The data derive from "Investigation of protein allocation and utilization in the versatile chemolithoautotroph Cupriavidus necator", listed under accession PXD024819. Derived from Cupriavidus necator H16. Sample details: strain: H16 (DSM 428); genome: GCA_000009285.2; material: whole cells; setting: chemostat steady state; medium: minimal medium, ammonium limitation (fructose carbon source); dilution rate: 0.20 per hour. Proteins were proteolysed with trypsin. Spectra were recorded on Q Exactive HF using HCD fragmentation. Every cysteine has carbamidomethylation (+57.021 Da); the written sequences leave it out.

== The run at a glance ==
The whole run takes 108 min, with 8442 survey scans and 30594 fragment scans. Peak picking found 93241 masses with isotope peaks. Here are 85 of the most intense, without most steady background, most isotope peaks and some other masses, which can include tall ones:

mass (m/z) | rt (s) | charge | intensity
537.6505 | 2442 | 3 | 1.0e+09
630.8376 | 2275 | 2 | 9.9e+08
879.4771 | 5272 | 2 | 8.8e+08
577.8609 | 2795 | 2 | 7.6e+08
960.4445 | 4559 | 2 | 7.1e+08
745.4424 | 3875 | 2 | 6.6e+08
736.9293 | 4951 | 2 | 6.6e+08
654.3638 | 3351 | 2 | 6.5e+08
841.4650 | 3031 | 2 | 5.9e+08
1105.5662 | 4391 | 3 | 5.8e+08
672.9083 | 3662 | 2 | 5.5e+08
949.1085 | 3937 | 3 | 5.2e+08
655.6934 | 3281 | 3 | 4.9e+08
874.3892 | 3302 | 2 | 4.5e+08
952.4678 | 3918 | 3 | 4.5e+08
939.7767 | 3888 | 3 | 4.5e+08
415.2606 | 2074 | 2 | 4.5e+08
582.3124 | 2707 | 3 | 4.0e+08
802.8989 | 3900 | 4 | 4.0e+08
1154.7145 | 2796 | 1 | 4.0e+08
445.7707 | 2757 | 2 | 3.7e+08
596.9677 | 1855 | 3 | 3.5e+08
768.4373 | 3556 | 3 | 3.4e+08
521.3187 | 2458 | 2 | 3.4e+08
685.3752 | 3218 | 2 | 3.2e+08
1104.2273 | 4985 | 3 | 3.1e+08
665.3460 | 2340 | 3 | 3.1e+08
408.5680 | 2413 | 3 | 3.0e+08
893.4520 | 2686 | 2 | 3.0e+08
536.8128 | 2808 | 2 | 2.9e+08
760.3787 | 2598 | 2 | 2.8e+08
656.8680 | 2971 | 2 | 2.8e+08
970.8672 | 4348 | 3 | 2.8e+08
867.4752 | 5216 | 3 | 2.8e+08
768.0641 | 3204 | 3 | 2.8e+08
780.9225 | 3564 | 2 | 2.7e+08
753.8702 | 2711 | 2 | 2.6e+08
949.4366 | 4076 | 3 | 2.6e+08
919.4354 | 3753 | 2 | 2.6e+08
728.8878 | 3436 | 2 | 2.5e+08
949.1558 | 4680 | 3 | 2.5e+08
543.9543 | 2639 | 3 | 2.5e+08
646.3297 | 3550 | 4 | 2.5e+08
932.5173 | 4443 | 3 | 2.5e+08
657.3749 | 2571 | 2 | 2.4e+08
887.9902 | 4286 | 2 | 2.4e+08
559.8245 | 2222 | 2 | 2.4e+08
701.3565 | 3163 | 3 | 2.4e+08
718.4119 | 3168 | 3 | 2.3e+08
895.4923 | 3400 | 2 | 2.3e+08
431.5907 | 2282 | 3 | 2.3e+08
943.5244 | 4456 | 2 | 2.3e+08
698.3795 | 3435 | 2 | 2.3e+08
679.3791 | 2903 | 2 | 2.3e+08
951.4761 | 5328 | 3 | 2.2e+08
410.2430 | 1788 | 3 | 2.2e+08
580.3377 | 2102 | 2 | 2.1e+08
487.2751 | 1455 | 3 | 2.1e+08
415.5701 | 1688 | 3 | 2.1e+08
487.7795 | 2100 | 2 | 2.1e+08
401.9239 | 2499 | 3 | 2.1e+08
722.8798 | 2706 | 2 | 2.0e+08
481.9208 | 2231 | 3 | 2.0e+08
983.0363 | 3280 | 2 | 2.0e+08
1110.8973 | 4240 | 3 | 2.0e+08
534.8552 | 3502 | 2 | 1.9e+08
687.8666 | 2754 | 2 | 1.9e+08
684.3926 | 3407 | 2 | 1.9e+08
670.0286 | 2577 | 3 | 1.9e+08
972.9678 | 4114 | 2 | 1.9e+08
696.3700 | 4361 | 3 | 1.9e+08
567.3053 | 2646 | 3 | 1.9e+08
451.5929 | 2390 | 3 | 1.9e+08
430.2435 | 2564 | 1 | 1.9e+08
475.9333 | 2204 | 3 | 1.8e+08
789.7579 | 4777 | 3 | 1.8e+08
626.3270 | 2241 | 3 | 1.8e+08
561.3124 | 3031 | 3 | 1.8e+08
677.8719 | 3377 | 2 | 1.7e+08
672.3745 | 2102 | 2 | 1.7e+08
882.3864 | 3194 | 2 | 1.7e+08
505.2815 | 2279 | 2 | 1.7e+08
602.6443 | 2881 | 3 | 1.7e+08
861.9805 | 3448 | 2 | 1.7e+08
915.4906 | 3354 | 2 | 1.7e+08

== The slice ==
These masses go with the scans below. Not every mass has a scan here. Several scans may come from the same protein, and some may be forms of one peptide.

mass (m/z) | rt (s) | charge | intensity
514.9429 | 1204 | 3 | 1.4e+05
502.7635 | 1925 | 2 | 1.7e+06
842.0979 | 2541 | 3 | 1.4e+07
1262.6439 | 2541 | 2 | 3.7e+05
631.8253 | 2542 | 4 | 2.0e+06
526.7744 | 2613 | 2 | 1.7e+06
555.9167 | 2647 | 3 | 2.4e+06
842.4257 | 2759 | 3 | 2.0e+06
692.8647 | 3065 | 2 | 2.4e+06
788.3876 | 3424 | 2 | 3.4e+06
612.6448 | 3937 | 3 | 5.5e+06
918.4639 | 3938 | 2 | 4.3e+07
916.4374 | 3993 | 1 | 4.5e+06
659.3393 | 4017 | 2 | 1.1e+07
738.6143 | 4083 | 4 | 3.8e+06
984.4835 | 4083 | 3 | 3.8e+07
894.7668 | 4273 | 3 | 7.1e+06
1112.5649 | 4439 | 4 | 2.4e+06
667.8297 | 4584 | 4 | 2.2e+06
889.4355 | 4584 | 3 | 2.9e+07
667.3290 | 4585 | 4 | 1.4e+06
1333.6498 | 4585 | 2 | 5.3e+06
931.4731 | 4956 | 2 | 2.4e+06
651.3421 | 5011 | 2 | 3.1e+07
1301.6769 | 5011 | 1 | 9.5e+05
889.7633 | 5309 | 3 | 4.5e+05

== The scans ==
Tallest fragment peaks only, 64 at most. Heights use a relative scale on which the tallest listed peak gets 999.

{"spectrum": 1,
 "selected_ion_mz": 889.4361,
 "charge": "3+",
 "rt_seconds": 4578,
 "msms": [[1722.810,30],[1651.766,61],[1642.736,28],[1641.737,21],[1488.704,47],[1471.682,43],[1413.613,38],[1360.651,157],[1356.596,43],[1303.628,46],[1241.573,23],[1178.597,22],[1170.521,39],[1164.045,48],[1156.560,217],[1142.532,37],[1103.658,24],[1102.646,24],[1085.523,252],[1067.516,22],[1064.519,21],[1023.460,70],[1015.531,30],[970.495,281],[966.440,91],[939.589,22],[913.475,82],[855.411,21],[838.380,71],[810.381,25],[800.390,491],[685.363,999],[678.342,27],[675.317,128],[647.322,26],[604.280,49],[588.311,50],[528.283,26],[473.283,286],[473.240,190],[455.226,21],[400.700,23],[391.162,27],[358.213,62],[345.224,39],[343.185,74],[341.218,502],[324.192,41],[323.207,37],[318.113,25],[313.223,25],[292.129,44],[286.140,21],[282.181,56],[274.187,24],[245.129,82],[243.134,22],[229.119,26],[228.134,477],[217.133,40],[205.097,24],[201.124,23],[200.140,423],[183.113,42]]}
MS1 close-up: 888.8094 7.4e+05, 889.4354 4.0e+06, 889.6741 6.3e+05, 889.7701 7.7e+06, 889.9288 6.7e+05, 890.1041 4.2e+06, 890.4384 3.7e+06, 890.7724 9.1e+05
Peaks accounted for: 200.14 (a2), 201.12 (internal-LD-CO), 205.10 (internal-GF), 217.13 (internal-PF-CO), 228.13 (b2), 229.12 (internal-LD), 245.13 (internal-PF), 274.19 (y2), 286.14 (internal-DGI), 292.13 (internal-YQ), 313.22 (a3), 318.11 (internal-DMA), 323.21 (b3-H2O), 324.19 (b3-NH3), 341.22 (b3), 343.19 (y7(2+)), 345.22 (y3), 358.21 (internal-IPF), 391.16 (internal-GFAD), 400.70 (y8(2+)), 473.24 (internal-PFLD), 473.28 (y5), 588.31 (y6), 604.28 (internal-PFLDM), 675.32 (internal-PFLDMA), 685.36 (y7), 800.39 (y8), 913.48 (y9), 970.50 (y10), 1015.53 (b9), 1067.52 (y11-H2O), 1085.52 (y11), 1156.56 (y12), 1178.60 (b10), 1303.63 (y13), 1360.65 (y14), 1471.68 (y15-NH3), 1488.70 (y15), 1651.77 (y16), 1722.81 (y17)
Proposed sequence: NLIPFLDMAYQGFADGIDPDGAAVR (near certain)
Source protein: Aminotransferase (tyrB1, Q0KCH9)

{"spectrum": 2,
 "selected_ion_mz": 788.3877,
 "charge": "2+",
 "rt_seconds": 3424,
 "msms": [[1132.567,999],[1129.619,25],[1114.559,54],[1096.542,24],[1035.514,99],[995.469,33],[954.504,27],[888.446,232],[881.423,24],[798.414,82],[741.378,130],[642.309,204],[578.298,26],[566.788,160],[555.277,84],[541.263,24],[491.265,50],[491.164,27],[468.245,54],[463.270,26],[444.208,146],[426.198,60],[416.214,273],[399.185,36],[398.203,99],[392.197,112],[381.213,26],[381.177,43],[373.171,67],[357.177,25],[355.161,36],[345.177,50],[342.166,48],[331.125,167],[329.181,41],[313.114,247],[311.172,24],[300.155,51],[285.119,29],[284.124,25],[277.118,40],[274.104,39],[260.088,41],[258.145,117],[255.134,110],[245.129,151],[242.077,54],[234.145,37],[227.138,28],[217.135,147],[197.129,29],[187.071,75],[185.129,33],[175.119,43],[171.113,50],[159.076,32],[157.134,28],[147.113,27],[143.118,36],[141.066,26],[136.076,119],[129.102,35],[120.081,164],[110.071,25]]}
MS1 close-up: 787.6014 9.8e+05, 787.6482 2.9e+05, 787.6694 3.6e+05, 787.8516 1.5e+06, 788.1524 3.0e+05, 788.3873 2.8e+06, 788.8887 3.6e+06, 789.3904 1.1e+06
Peaks accounted for: 120.08 (imm(F)), 129.10 (y1-H2O), 143.12 (internal-GL-CO), 147.11 (y1), 159.08 (a2), 171.11 (internal-GL), 187.07 (b2), 217.14 (internal-PF-CO), 234.15 (y2), 242.08 (internal-DSG-H2O), 245.13 (internal-PF), 258.15 (internal-SGL), 260.09 (internal-DSG), 274.10 (b3), 313.11 (b4-H2O), 331.13 (b4), 373.17 (internal-DSGL), 381.21 (y3), 392.20 (internal-PFF), 416.21 (a5), 426.20 (b5-H2O), 444.21 (b5), 468.25 (y4), 491.27 (internal-PFFV), 541.26 (b6), 555.28 (y5), 566.79 (y10(2+)), 578.30 (internal-PFFVS), 642.31 (y6), 741.38 (y7), 888.45 (y8), 1035.51 (y9), 1114.56 (y10-H2O), 1132.57 (y10)
Proposed sequence: ADSGLPFFVSSSFSK (near certain)
Source protein: Aminotransferase (tyrB1, Q0KCH9)

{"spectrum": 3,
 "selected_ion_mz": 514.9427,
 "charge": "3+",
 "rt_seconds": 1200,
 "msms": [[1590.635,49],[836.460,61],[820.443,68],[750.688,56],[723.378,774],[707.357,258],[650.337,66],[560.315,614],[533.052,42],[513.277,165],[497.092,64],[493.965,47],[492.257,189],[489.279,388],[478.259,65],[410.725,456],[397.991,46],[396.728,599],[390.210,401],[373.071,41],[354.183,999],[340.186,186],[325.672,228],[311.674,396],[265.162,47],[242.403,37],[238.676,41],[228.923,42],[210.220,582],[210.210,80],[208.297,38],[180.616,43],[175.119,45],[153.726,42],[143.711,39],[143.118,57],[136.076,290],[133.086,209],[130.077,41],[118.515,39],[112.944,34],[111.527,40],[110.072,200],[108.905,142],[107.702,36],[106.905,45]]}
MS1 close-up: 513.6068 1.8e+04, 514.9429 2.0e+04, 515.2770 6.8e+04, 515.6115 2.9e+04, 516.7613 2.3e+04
Peaks accounted for: 110.07 (imm(H)), 136.08 (imm(Y)), 175.12 (y1), 325.67 (b5(2+)), 354.18 (b6(2+)), 390.21 (y4), 410.73 (b7(2+)), 489.28 (y5), 492.26 (b8(2+)), 513.28 (b4), 560.32 (y6), 650.34 (b5), 707.36 (b6), 723.38 (y7), 820.44 (b7), 836.46 (y8)
Proposed sequence: LRNEHGIYAVGTGR (near certain)
Source protein: Aminotransferase (tyrB1, Q0KCH9)

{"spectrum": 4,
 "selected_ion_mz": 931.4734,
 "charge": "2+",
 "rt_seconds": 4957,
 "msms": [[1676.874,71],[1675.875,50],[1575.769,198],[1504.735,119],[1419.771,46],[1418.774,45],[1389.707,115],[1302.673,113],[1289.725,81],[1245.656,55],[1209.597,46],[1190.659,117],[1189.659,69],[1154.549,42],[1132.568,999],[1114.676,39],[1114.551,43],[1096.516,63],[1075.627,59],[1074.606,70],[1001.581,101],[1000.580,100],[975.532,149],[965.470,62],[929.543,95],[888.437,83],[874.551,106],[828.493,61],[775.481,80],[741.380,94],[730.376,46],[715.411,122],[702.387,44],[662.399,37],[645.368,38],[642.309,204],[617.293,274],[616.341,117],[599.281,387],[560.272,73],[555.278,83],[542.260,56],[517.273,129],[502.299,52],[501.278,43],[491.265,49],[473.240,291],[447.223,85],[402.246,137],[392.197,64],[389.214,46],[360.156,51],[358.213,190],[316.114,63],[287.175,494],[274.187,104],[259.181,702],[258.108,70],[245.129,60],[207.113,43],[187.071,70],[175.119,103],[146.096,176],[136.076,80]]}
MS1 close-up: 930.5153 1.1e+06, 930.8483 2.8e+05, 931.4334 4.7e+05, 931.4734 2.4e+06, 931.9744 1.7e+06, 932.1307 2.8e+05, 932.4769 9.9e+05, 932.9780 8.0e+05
Relative to scan 2, the neutral mass is about 286.17 Da heavier. The peaks in common include that scan's y5, y6, y7 and y10. Moved by the same mass: that scan's b2 to 473.24 (b4 here), b3 to 560.27 (b5 here), b4 to 617.29 (b6 here), b5 to 730.38 (b7 here).
Peaks accounted for: 187.07 (internal-AD), 245.13 (internal-PF), 259.18 (a2), 287.18 (b2), 358.21 (b3), 392.20 (internal-PFF), 473.24 (b4), 491.27 (internal-PFFV), 542.26 (b5-H2O), 555.28 (y5), 560.27 (b5), 599.28 (b6-H2O), 617.29 (b6), 642.31 (y6), 702.39 (a7), 730.38 (b7), 741.38 (y7), 1114.55 (y10-H2O), 1132.57 (y10), 1245.66 (y11), 1302.67 (y12), 1389.71 (y13), 1504.74 (y14), 1575.77 (y15)
Proposed sequence: [+26.0157]-LFADSGLPFFVSSSFSK (very likely)
Source protein: Aminotransferase (tyrB1, Q0KCH9)

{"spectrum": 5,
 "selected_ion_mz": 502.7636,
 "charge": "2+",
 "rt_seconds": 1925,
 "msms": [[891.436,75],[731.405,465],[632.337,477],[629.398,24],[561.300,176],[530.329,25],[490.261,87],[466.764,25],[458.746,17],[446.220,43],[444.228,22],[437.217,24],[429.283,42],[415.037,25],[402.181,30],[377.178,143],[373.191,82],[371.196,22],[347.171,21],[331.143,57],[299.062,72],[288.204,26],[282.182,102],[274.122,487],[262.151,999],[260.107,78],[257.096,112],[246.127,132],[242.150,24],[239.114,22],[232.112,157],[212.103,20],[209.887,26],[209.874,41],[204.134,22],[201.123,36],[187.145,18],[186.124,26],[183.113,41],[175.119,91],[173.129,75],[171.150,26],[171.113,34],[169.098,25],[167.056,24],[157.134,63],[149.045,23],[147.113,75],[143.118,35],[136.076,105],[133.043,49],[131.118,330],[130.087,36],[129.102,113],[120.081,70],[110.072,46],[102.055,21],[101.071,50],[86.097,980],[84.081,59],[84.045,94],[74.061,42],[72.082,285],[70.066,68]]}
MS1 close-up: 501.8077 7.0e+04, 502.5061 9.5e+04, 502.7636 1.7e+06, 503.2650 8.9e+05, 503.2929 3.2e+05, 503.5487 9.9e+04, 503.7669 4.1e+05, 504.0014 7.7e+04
Peaks accounted for: 72.08 (imm(V)), 86.10 (imm(L/I)), 133.04 (imm(C(cam))), 143.12 (internal-VA-CO), 171.11 (internal-VA), 175.12 (y1), 232.11 (internal-CV-CO), 242.15 (internal-VAA), 246.13 (a2), 260.11 (internal-CV), 262.15 (y2), 274.12 (b2), 331.14 (internal-CVA), 373.19 (b3), 377.18 (y3), 402.18 (internal-CVAA), 437.22 (y8-H2O(2+)), 444.23 (b4), 446.22 (y8(2+)), 490.26 (y4), 561.30 (y5), 632.34 (y6), 731.41 (y7), 891.44 (y8)
Proposed sequence: ICVAALN[+0.9840]SR (near certain)
Source protein: Aminotransferase (tyrB1, Q0KCH9)

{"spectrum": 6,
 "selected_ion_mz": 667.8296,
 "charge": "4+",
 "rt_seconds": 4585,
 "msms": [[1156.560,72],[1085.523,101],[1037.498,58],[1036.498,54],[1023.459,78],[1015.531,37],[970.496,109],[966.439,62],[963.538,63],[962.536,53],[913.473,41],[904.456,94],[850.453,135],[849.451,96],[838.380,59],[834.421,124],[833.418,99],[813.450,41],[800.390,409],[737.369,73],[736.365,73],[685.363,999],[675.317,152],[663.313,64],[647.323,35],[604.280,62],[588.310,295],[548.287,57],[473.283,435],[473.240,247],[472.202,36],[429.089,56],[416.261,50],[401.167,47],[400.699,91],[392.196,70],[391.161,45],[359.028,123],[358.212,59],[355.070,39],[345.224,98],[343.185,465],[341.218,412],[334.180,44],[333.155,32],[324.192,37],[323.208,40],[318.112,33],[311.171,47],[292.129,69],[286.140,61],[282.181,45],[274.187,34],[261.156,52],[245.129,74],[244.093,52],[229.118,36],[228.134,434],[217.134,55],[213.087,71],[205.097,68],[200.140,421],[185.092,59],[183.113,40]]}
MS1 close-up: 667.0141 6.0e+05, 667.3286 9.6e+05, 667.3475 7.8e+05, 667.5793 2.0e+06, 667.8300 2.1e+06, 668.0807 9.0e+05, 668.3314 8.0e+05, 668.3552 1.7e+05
Peaks accounted for: 185.09 (internal-DP-CO), 200.14 (a2), 205.10 (internal-GF), 213.09 (internal-DP), 217.13 (internal-PF-CO), 228.13 (b2), 229.12 (internal-LD), 244.09 (internal-ADG), 245.13 (internal-PF), 274.19 (y2), 286.14 (internal-DGI), 292.13 (internal-YQ), 318.11 (internal-DMA), 323.21 (b3-H2O), 324.19 (b3-NH3), 333.16 (internal-QGF), 334.18 (y7-H2O(2+)), 341.22 (b3), 343.19 (y7(2+)), 345.22 (y3), 358.21 (internal-IPF), 391.16 (internal-GFAD), 400.70 (y8(2+)), 401.17 (internal-DGID), 416.26 (y4), 473.24 (internal-PFLD), 473.28 (y5), 588.31 (y6), 604.28 (internal-PFLDM), 675.32 (internal-PFLDMA), 685.36 (y7), 800.39 (y8), 813.45 (b7), 913.47 (y9), 970.50 (y10), 1015.53 (b9), 1085.52 (y11), 1156.56 (y12)
Proposed sequence: NLIPFLDMAYQGFADGIDPDGAAVR at M+2 (near certain)
Source protein: Aminotransferase (tyrB1, Q0KCH9)

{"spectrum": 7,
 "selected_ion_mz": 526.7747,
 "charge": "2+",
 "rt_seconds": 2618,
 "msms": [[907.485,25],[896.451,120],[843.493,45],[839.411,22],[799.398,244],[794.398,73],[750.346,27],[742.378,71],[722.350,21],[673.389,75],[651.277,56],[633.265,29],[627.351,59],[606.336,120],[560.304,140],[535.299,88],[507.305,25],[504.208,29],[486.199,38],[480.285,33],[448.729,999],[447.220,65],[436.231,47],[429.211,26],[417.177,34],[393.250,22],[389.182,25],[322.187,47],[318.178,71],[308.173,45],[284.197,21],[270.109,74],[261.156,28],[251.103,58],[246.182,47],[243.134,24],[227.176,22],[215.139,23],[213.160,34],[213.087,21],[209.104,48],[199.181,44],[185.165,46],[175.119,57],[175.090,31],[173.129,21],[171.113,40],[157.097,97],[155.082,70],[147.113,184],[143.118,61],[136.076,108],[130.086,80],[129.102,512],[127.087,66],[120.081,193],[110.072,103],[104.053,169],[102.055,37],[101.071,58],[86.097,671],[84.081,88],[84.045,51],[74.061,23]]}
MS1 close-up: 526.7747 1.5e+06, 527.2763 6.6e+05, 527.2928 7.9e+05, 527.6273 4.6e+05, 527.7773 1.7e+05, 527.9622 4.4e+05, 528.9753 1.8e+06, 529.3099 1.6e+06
Peaks accounted for: 84.08 (imm(K-NH3)), 120.08 (imm(F)), 127.09 (internal-PG-CO), 129.10 (a2), 130.09 (y1-NH3), 147.11 (y1), 155.08 (internal-PG), 157.10 (b2), 246.18 (y2), 270.11 (internal-PGD), 393.25 (y3), 417.18 (internal-PGDF), 448.73 (y8(2+)), 480.29 (y4), 504.21 (internal-PGDFS), 627.35 (y5), 651.28 (internal-PGDFSF), 742.38 (y6), 799.40 (y7), 896.45 (y8)
Proposed sequence: GVPGDFSFVK (near certain)
Source protein: Aminotransferase (tyrB1, Q0KCH9)
Further peaks fit a co-eluting peptide: AHVAGVAMGLILEGNK [z=3] - 209.10 (b2), 261.16 (y2), 308.17 (b3), 318.18 (y3), 436.23 (b5), 447.22 (y4), 535.30 (b6), 560.30 (y5), 606.34 (b7), 673.39 (y6), 794.40 (b9), 843.49 (y8), 907.49 (b10)

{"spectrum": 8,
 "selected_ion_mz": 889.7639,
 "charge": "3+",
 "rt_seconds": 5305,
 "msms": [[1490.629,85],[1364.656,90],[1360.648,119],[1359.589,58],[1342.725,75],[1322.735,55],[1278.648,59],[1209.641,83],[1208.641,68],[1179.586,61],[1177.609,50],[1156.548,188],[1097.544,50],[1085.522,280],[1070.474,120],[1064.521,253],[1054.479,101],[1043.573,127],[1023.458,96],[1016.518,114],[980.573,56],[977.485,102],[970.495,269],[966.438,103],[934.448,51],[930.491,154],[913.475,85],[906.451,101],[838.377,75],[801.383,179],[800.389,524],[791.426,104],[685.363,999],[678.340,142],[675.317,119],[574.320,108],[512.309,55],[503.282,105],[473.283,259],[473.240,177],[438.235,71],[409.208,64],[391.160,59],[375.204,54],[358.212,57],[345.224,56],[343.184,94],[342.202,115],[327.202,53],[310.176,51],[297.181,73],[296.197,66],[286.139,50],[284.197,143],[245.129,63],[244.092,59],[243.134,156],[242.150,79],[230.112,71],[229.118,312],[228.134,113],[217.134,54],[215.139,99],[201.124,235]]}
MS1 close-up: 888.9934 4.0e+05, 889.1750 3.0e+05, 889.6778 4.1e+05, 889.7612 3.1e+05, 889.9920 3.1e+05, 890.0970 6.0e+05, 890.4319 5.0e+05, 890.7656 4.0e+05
Relative to scan 1, this peptide measures about 0.98 Da heavier. The peaks in common include that scan's y5, y7, y7(2+), y8, y9, y10, y11 and y14. Moved by the same mass: scan 1's b2 to 229.12, b3 to 342.20, b9 to 1016.52, b10 to 1179.59.
Peaks accounted for: 201.12 (a2), 217.13 (internal-PF-CO), 229.12 (b2), 242.15 (internal-AAV), 244.09 (internal-ADG), 245.13 (internal-PF), 286.14 (internal-DGI), 342.20 (b3), 343.18 (y7(2+)), 345.22 (y3), 358.21 (internal-IPF), 391.16 (internal-GFAD), 473.24 (internal-PFLD), 473.28 (y5), 675.32 (internal-PFLDMA), 685.36 (y7), 800.39 (y8), 913.48 (y9), 970.50 (y10), 1016.52 (b9), 1085.52 (y11), 1179.59 (b10), 1360.65 (y14), 1364.66 (b12)
Proposed sequence: N[+0.9840]LIPFLDMAYQGFADGIDPDGAAVR (very likely)
Source protein: Aminotransferase (tyrB1, Q0KCH9)

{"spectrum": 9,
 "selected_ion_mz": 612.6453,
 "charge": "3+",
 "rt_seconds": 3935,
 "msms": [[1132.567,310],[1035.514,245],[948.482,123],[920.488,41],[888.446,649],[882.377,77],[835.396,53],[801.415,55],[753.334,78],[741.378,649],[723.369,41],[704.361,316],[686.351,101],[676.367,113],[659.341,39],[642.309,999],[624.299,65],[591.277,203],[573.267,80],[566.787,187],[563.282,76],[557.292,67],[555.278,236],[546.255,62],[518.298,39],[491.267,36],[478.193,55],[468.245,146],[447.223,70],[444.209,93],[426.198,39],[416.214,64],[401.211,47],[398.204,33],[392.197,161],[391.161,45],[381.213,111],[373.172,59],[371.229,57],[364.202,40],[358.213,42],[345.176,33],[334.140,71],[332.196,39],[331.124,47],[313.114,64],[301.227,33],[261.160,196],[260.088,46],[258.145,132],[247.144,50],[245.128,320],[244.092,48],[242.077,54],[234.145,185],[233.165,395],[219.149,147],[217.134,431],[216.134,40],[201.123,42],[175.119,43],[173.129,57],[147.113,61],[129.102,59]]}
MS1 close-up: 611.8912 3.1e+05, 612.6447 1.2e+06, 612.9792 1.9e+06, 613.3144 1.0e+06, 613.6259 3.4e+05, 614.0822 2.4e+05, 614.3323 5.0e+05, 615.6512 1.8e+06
Relative to scan 4, the neutral mass is about 26.02 Da lighter. Recurring here: scan 4's y5, y6, y7 and y10. Shifted by that mass: that scan's b2 to 261.16, b3 to 332.20, b4 to 447.22, b6 to 591.28, b7 to 704.36.
Peaks accounted for: 129.10 (y1-H2O), 147.11 (y1), 216.13 (y2-H2O), 217.13 (internal-PF-CO), 219.15 (internal-FV-CO), 233.17 (a2), 234.15 (y2), 242.08 (internal-DSG-H2O), 245.13 (internal-PF), 247.14 (internal-FV), 258.15 (internal-SGL), 260.09 (internal-DSG), 261.16 (b2), 331.12 (internal-ADSG), 332.20 (b3), 334.14 (internal-FAD), 358.21 (internal-LPF), 373.17 (internal-DSGL), 381.21 (y3), 392.20 (internal-PFF), 447.22 (b4), 468.25 (y4), 491.27 (internal-PFFV), 555.28 (y5), 563.28 (a6), 566.79 (y10(2+)), 573.27 (b6-H2O), 591.28 (b6), 624.30 (y6-H2O), 642.31 (y6), 676.37 (a7), 686.35 (b7-H2O), 704.36 (b7), 723.37 (y7-H2O), 741.38 (y7), 801.42 (b8), 888.45 (y8), 920.49 (a9), 948.48 (b9), 1035.51 (y9), 1132.57 (y10)
Proposed sequence: LFADSGLPFFVSSSFSK (near certain)
Source protein: Aminotransferase (tyrB1, Q0KCH9)

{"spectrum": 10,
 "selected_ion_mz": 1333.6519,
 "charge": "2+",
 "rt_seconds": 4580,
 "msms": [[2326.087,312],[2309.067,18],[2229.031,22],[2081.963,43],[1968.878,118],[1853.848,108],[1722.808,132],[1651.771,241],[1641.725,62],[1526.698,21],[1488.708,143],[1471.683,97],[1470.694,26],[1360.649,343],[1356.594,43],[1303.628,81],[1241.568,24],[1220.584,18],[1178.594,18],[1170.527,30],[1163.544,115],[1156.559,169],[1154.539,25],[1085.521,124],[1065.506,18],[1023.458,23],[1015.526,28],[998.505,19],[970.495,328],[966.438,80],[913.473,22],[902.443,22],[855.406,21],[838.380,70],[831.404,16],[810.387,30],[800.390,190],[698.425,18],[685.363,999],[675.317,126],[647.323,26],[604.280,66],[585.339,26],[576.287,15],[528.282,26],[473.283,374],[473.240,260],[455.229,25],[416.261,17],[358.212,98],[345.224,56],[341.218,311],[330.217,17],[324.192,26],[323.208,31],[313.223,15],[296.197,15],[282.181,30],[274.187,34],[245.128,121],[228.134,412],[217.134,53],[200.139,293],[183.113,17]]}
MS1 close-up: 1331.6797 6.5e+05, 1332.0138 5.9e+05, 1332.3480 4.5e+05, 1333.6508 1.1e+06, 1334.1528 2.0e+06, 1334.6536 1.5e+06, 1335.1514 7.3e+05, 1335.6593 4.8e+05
The same neutral mass as scan 1, at another charge and at about the same time. Shared peaks include that scan's y10, y11, y12, y13, y14, y15, y16 and y17.
Peaks accounted for: 200.14 (a2), 217.13 (internal-PF-CO), 228.13 (b2), 245.13 (internal-PF), 274.19 (y2), 313.22 (a3), 323.21 (b3-H2O), 324.19 (b3-NH3), 341.22 (b3), 345.22 (y3), 358.21 (internal-IPF), 416.26 (y4), 473.24 (internal-PFLD), 473.28 (y5), 585.34 (b5), 604.28 (internal-PFLDM), 675.32 (internal-PFLDMA), 685.36 (y7), 698.43 (b6), 800.39 (y8), 913.47 (y9), 970.50 (y10), 998.51 (b9-NH3), 1015.53 (b9), 1085.52 (y11), 1154.54 (y22-H2O(2+)), 1156.56 (y12), 1163.54 (y22(2+)), 1178.59 (b10), 1303.63 (y13), 1360.65 (y14), 1470.69 (y15-H2O), 1471.68 (y15-NH3), 1488.71 (y15), 1651.77 (y16), 1722.81 (y17), 1853.85 (y18), 1968.88 (y19), 2081.96 (y20), 2229.03 (y21), 2309.07 (y22-NH3), 2326.09 (y22)
Proposed sequence: NLIPFLDMAYQGFADGIDPDGAAVR (near certain)
Source protein: Aminotransferase (tyrB1, Q0KCH9)

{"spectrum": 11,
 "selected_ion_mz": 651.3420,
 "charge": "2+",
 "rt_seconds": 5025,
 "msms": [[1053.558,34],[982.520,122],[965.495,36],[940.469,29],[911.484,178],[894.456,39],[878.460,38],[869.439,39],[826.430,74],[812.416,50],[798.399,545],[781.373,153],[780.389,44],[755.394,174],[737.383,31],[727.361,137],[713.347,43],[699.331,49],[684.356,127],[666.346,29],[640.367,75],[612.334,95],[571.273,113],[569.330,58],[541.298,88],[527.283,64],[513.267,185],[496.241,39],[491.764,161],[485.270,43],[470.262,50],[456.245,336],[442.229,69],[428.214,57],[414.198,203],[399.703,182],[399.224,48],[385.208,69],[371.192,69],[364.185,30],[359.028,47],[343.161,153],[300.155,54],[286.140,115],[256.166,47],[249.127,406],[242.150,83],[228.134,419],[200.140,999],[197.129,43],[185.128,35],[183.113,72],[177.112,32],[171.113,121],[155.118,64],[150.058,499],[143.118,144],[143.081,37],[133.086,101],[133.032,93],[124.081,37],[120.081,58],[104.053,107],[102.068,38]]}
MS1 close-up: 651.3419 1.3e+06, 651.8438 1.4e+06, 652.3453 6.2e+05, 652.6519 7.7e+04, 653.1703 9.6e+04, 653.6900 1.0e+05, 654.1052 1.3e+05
Peaks accounted for: 104.05 (imm(M)), 143.08 (internal-AA), 143.12 (internal-AV-CO), 150.06 (y1), 171.11 (internal-AV), 185.13 (internal-AI), 200.14 (a2), 228.13 (b2), 242.15 (internal-AAV), 249.13 (y2), 256.17 (internal-AIA), 286.14 (internal-DAV), 300.16 (internal-IDA), 343.16 (b3), 371.19 (internal-DAIA), 385.21 (internal-DAVV), 399.22 (internal-IDAV), 414.20 (b4), 485.27 (a5), 496.24 (b5-NH3), 513.27 (b5), 612.33 (b6), 727.36 (b7), 780.39 (b8-H2O), 781.37 (b8-NH3), 798.40 (b8), 894.46 (b9-NH3), 911.48 (b9), 965.50 (b10-NH3), 982.52 (b10), 1053.56 (b11)
Proposed sequence: NIDAVVDAIAAVM (near certain)
Source protein: Aminotransferase (tyrB1, Q0KCH9)

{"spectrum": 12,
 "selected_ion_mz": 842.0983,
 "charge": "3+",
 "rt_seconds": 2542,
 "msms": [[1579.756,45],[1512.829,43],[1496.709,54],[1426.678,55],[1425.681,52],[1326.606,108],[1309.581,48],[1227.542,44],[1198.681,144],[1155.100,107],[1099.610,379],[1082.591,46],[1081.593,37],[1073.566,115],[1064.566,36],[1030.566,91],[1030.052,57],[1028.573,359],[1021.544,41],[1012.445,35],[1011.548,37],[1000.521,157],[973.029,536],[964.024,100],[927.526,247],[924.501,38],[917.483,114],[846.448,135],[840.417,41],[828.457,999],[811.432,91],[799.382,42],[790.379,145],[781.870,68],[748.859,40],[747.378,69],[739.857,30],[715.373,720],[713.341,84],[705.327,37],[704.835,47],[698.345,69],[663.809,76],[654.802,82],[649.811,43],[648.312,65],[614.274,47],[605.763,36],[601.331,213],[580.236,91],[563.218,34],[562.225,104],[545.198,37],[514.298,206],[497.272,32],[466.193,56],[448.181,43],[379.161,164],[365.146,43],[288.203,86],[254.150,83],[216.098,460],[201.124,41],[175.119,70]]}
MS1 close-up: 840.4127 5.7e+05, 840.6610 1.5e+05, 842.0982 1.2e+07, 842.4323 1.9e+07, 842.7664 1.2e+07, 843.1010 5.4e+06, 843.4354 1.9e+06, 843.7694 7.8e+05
Peaks accounted for: 175.12 (y1), 201.12 (internal-TV), 216.10 (b2), 288.20 (y2), 365.15 (internal-NYS), 379.16 (b3), 448.18 (b4-H2O), 466.19 (b4), 497.27 (y4-NH3), 514.30 (y4), 562.23 (b5-H2O), 580.24 (b5), 601.33 (y5), 605.76 (b12-NH3(2+)), 614.27 (b12(2+)), 654.80 (b13-H2O(2+)), 663.81 (b13(2+)), 698.35 (y6-NH3), 713.34 (b14(2+)), 715.37 (y6), 739.86 (b15-H2O(2+)), 748.86 (b15(2+)), 790.38 (b16-H2O(2+)), 799.38 (b16(2+)), 811.43 (y7-NH3), 828.46 (y7), 924.50 (y18(2+)), 927.53 (y8), 964.02 (y19-H2O(2+)), 973.03 (y19(2+)), 1011.55 (y9-NH3), 1012.45 (b9), 1021.54 (y20-NH3(2+)), 1028.57 (y9), 1030.05 (y20(2+)), 1064.57 (y21-H2O(2+)), 1073.57 (y21(2+)), 1081.59 (y10-H2O), 1082.59 (y10-NH3), 1099.61 (y10), 1155.10 (y22(2+)), 1198.68 (y11), 1227.54 (b12), 1309.58 (b13-NH3), 1326.61 (b13), 1425.68 (b14), 1426.68 (b14+i), 1496.71 (b15), 1512.83 (y15), 1579.76 (b16-H2O)
Proposed sequence: TNYSNPPTHGGTVVATVLNSPELR (near certain)
Source protein: Aminotransferase (tyrB1, Q0KCH9)

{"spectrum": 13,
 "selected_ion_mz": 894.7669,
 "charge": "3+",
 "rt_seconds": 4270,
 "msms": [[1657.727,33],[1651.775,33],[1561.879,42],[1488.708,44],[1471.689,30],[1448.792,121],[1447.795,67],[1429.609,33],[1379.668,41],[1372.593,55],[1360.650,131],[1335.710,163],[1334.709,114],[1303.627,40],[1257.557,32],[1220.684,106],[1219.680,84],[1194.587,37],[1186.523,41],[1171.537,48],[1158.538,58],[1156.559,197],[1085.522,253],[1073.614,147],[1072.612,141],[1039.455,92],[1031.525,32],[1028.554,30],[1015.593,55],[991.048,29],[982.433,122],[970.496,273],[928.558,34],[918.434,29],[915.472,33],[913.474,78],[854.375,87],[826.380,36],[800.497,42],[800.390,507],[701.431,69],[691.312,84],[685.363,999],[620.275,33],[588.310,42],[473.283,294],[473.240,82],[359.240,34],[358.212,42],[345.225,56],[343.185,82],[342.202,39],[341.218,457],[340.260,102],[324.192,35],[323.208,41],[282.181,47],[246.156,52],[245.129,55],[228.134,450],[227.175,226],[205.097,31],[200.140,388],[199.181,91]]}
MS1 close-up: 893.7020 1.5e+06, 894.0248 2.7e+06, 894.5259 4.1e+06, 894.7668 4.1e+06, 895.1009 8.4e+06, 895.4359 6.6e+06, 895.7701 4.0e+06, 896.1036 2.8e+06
Relative to scan 10, the neutral mass is about 15.99 Da heavier. Recurring here: that scan's y9, y10, y11, y12, y13, y14, y15 and y16. Moved by the same mass, divided by the ion's charge: that scan's b9 to 1031.53, b10 to 1194.59, y22(2+) to 1171.54.
Peaks accounted for: 200.14 (a2), 205.10 (internal-GF), 228.13 (b2), 245.13 (internal-PF), 323.21 (b3-H2O), 324.19 (b3-NH3), 341.22 (b3), 343.19 (y7(2+)), 345.23 (y3), 358.21 (internal-IPF), 473.24 (internal-PFLD), 473.28 (y5), 588.31 (y6), 620.28 (internal-PFLDM[+15.9949]), 685.36 (y7), 691.31 (internal-PFLDM[+15.9949]A), 800.39 (y8), 913.47 (y9), 970.50 (y10), 1031.53 (b9), 1085.52 (y11), 1156.56 (y12), 1171.54 (y22(2+)), 1194.59 (b10), 1303.63 (y13), 1360.65 (y14), 1379.67 (b12), 1471.69 (y15-NH3), 1488.71 (y15), 1651.78 (y16)
Proposed sequence: NLIPFLDM[+15.9949]AYQGFADGIDPDGAAVR (near certain)
Source protein: Aminotransferase (tyrB1, Q0KCH9)
Further peaks fit a co-eluting peptide: ILILDFGSQVTQLIAR [z=2] - 227.18 (b2), 246.16 (y2), 340.26 (b3), 359.24 (y3), 701.43 (y6), 800.50 (y7), 928.56 (y8), 1015.59 (y9), 1072.61 (y10), 1219.68 (y11), 1334.71 (y12), 1447.80 (y13)

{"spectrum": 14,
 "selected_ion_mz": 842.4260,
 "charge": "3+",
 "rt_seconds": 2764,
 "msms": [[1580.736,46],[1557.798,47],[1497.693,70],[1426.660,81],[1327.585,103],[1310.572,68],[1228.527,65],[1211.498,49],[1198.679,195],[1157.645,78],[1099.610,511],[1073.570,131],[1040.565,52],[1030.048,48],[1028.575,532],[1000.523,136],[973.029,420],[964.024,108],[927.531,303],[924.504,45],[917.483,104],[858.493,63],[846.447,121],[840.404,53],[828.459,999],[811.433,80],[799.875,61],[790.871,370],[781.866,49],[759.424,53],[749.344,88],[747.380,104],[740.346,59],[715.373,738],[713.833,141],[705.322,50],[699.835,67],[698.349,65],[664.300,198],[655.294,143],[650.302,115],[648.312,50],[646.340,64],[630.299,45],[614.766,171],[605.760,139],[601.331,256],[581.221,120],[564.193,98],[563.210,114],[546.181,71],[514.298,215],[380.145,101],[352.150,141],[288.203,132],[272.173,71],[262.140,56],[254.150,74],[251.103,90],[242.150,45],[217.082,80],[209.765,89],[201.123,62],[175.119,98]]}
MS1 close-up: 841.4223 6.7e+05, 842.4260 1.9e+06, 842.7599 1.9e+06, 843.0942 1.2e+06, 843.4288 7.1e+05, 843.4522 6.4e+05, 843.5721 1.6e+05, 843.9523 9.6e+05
Compared with scan 12, this peptide measures about 0.98 Da heavier. Shared peaks include that scan's y8, y9, y10, y11, y18(2+), y19(2+), y20(2+) and y21(2+). Shifted by that mass, divided by the ion's charge: scan 12's b2 to 217.08, b3 to 380.15, b5 to 581.22, b12 to 1228.53, b12(2+) to 614.77.
Peaks accounted for: 175.12 (y1), 201.12 (internal-TV), 217.08 (b2), 251.10 (internal-YS), 288.20 (y2), 352.15 (a3), 380.15 (b3), 514.30 (y4), 563.21 (b5-H2O), 564.19 (b5-NH3), 581.22 (b5), 601.33 (y5), 605.76 (b12-H2O(2+)), 614.77 (b12(2+)), 655.29 (b13-H2O(2+)), 664.30 (b13(2+)), 698.35 (y6-NH3), 705.32 (b14-NH3(2+)), 713.83 (b14(2+)), 715.37 (y6), 740.35 (b15-H2O(2+)), 790.87 (b16-H2O(2+)), 799.88 (b16(2+)), 811.43 (y7-NH3), 828.46 (y7), 840.40 (b17-H2O(2+)), 924.50 (y18(2+)), 927.53 (y8), 964.02 (y19-H2O(2+)), 973.03 (y19(2+)), 1028.58 (y9), 1030.05 (y20(2+)), 1073.57 (y21(2+)), 1099.61 (y10), 1198.68 (y11), 1211.50 (b12-NH3), 1228.53 (b12), 1310.57 (b13-NH3), 1327.59 (b13), 1426.66 (b14), 1497.69 (b15), 1580.74 (b16-H2O)
Proposed sequence: TN[+0.9840]YSNPPTHGGTVVATVLNSPELR (near certain)
Source protein: Aminotransferase (tyrB1, Q0KCH9)

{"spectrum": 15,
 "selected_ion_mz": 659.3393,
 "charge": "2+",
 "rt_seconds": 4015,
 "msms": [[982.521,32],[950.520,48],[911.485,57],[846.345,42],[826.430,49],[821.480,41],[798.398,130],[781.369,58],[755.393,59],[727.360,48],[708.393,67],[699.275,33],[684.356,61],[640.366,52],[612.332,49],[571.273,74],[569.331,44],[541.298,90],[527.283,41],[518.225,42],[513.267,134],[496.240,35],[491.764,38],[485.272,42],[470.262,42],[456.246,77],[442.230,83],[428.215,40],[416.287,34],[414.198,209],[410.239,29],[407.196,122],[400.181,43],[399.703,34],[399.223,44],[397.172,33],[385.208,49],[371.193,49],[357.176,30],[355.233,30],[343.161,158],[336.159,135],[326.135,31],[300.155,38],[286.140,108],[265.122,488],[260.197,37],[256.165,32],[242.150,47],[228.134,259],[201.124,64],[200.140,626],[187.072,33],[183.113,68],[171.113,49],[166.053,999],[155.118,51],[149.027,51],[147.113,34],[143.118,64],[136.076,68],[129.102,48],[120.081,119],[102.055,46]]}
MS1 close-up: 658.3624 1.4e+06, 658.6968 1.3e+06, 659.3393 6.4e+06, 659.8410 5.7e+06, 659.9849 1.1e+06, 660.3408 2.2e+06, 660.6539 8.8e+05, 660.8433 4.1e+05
Against scan 11, the neutral mass is about 15.99 Da heavier. The peaks in common include scan 11's b3, b4, b5, b6, b7, b8, b9 and b10. Moved by the same mass: that scan's y1 to 166.05, y2 to 265.12.
Peaks accounted for: 102.06 (y1-CH4SO), 143.12 (internal-AV-CO), 166.05 (y1), 171.11 (internal-AV), 187.07 (internal-DA), 200.14 (a2), 201.12 (y2-CH4SO), 228.13 (b2), 242.15 (internal-AAV), 256.17 (internal-AIA), 265.12 (y2), 286.14 (internal-DAV), 300.16 (internal-IDA), 326.14 (b3-NH3), 336.16 (y3), 343.16 (b3), 355.23 (internal-IAAV), 371.19 (internal-DAIA), 385.21 (internal-DAVV), 397.17 (b4-NH3), 399.22 (internal-IDAV), 407.20 (y4), 414.20 (b4), 485.27 (a5), 496.24 (b5-NH3), 513.27 (b5), 612.33 (b6), 727.36 (b7), 781.37 (b8-NH3), 798.40 (b8), 911.49 (b9), 982.52 (b10)
Proposed sequence: NIDAVVDAIAAVM[+15.9949] (near certain)
Source protein: Aminotransferase (tyrB1, Q0KCH9)
Further peaks fit a co-eluting peptide: WPQALSLAGVEIYEGVLK [z=3] - 147.11 (y1), 260.20 (y2), 416.29 (y4), 708.39 (y6), 821.48 (y7), 950.52 (y8)

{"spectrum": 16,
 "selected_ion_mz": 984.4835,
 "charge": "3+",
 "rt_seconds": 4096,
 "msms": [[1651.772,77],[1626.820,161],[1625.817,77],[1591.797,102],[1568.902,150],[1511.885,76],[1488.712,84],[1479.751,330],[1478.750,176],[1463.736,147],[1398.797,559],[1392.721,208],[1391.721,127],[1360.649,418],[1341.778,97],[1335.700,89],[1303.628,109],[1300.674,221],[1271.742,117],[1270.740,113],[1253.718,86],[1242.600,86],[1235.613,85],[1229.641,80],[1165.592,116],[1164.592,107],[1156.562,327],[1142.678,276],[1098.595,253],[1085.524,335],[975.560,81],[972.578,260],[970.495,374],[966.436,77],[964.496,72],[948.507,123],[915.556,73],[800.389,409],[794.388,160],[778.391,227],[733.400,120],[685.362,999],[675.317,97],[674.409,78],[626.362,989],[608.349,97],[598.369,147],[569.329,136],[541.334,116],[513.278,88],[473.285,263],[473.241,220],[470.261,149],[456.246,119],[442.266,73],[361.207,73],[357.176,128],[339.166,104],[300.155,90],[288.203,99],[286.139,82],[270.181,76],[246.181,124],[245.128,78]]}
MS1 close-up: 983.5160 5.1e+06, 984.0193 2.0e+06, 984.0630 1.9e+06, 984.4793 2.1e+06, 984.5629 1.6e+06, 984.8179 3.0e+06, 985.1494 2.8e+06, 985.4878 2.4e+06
Compared with scan 10, this peptide measures about 285.14 Da heavier. Shared peaks include scan 10's y8, y10, y11, y12, y13, y14, y15 and y16. Shifted by that mass: scan 10's b2 to 513.28 (b4 here), b3 to 626.36 (b5 here), b9 to 1300.67 (b11 here), b10 to 1463.74 (b12 here).
Peaks accounted for: 245.13 (internal-PF), 286.14 (internal-DGI), 357.18 (internal-ADGI), 473.24 (internal-PFLD), 473.29 (y5), 513.28 (b4), 598.37 (a5), 608.35 (b5-H2O), 626.36 (b5), 675.32 (internal-PFLDMA), 685.36 (y7), 800.39 (y8), 970.50 (y10), 1085.52 (y11), 1098.60 (b9), 1156.56 (y12), 1229.64 (b10), 1300.67 (b11), 1303.63 (y13), 1360.65 (y14), 1463.74 (b12), 1488.71 (y15), 1591.80 (b13), 1651.77 (y16)
Proposed sequence: ERNLIPFLDMAYQGFADGIDPDGAAVR (near certain)
Source protein: Aminotransferase (tyrB1, Q0KCH9)

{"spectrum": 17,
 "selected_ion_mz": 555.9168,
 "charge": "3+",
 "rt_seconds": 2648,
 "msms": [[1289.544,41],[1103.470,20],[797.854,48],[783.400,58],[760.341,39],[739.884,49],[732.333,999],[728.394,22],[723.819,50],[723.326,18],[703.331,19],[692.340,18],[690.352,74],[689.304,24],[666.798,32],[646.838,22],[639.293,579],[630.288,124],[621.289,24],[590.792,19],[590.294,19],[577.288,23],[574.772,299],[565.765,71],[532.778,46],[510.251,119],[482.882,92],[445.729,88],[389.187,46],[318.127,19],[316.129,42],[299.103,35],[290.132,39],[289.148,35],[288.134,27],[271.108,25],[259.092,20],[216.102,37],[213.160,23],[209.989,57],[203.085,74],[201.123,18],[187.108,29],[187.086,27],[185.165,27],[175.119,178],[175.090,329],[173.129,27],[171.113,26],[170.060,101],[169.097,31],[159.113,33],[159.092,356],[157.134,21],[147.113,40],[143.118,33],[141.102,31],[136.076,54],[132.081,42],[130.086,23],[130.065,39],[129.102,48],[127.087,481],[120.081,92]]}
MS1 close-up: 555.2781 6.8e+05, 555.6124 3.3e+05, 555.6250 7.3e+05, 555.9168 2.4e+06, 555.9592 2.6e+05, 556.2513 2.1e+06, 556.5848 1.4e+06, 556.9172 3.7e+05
Peaks accounted for: 159.09 (imm(W)), 175.09 (a2), 175.12 (y1), 203.09 (b2), 259.09 (internal-EE), 288.13 (internal-WE-CO), 289.15 (y4(2+)), 290.13 (internal-MW-CO), 316.13 (internal-WE), 318.13 (internal-MW), 389.19 (y6(2+)), 445.73 (y7(2+)), 510.25 (y8(2+)), 565.77 (y9-H2O(2+)), 574.77 (y9(2+)), 577.29 (y4), 630.29 (y10-H2O(2+)), 639.29 (y10(2+)), 689.30 (y5-NH3), 723.33 (y11-H2O(2+)), 723.82 (y11-NH3(2+)), 732.33 (y11(2+)), 760.34 (y6-NH3), 797.85 (y12(2+))
Proposed sequence: AMWEEELAEMRDR (near certain)
Source protein: Aminotransferase (tyrB1, Q0KCH9)

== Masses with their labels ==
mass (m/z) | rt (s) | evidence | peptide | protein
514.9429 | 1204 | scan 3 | LRNEHGIYAVGTGR | tyrB1
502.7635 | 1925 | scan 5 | ICVAALN[+0.9840]SR | tyrB1
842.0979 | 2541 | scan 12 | TNYSNPPTHGGTVVATVLNSPELR | tyrB1
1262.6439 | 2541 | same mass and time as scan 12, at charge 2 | TNYSNPPTHGGTVVATVLNSPELR | tyrB1
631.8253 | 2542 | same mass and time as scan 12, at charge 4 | TNYSNPPTHGGTVVATVLNSPELR | tyrB1
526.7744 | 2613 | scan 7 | GVPGDFSFVK | tyrB1
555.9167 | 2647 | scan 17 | AMWEEELAEMRDR | tyrB1
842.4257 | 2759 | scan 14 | TN[+0.9840]YSNPPTHGGTVVATVLNSPELR | tyrB1
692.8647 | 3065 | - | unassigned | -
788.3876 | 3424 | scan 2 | ADSGLPFFVSSSFSK | tyrB1
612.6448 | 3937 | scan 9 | LFADSGLPFFVSSSFSK | tyrB1
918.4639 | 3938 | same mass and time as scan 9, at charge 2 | LFADSGLPFFVSSSFSK | tyrB1
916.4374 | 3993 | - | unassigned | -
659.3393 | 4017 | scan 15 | NIDAVVDAIAAVM[+15.9949] | tyrB1
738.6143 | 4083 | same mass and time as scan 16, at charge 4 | ERNLIPFLDMAYQGFADGIDPDGAAVR | tyrB1
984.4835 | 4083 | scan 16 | ERNLIPFLDMAYQGFADGIDPDGAAVR | tyrB1
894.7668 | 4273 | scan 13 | NLIPFLDM[+15.9949]AYQGFADGIDPDGAAVR | tyrB1
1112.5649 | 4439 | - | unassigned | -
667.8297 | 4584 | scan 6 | NLIPFLDMAYQGFADGIDPDGAAVR at M+2 | tyrB1
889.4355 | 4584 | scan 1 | NLIPFLDMAYQGFADGIDPDGAAVR | tyrB1
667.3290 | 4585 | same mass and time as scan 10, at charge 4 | NLIPFLDMAYQGFADGIDPDGAAVR | tyrB1
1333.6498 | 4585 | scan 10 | NLIPFLDMAYQGFADGIDPDGAAVR | tyrB1
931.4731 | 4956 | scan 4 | [+26.0157]-LFADSGLPFFVSSSFSK | tyrB1
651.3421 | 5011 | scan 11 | NIDAVVDAIAAVM | tyrB1
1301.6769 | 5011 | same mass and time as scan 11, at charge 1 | NIDAVVDAIAAVM | tyrB1
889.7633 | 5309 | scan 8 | N[+0.9840]LIPFLDMAYQGFADGIDPDGAAVR | tyrB1

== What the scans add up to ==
- Scans 1, 2, 3, 4, 5, 6, 7, 8, 9, 10, 11, 12, 13, 14, 15, 16 and 17: 10 peptides of Aminotransferase (tyrB1, Q0KCH9). These scans cover residues 205-248, 283-319, 335-344 and 363-398 of its 398 residues.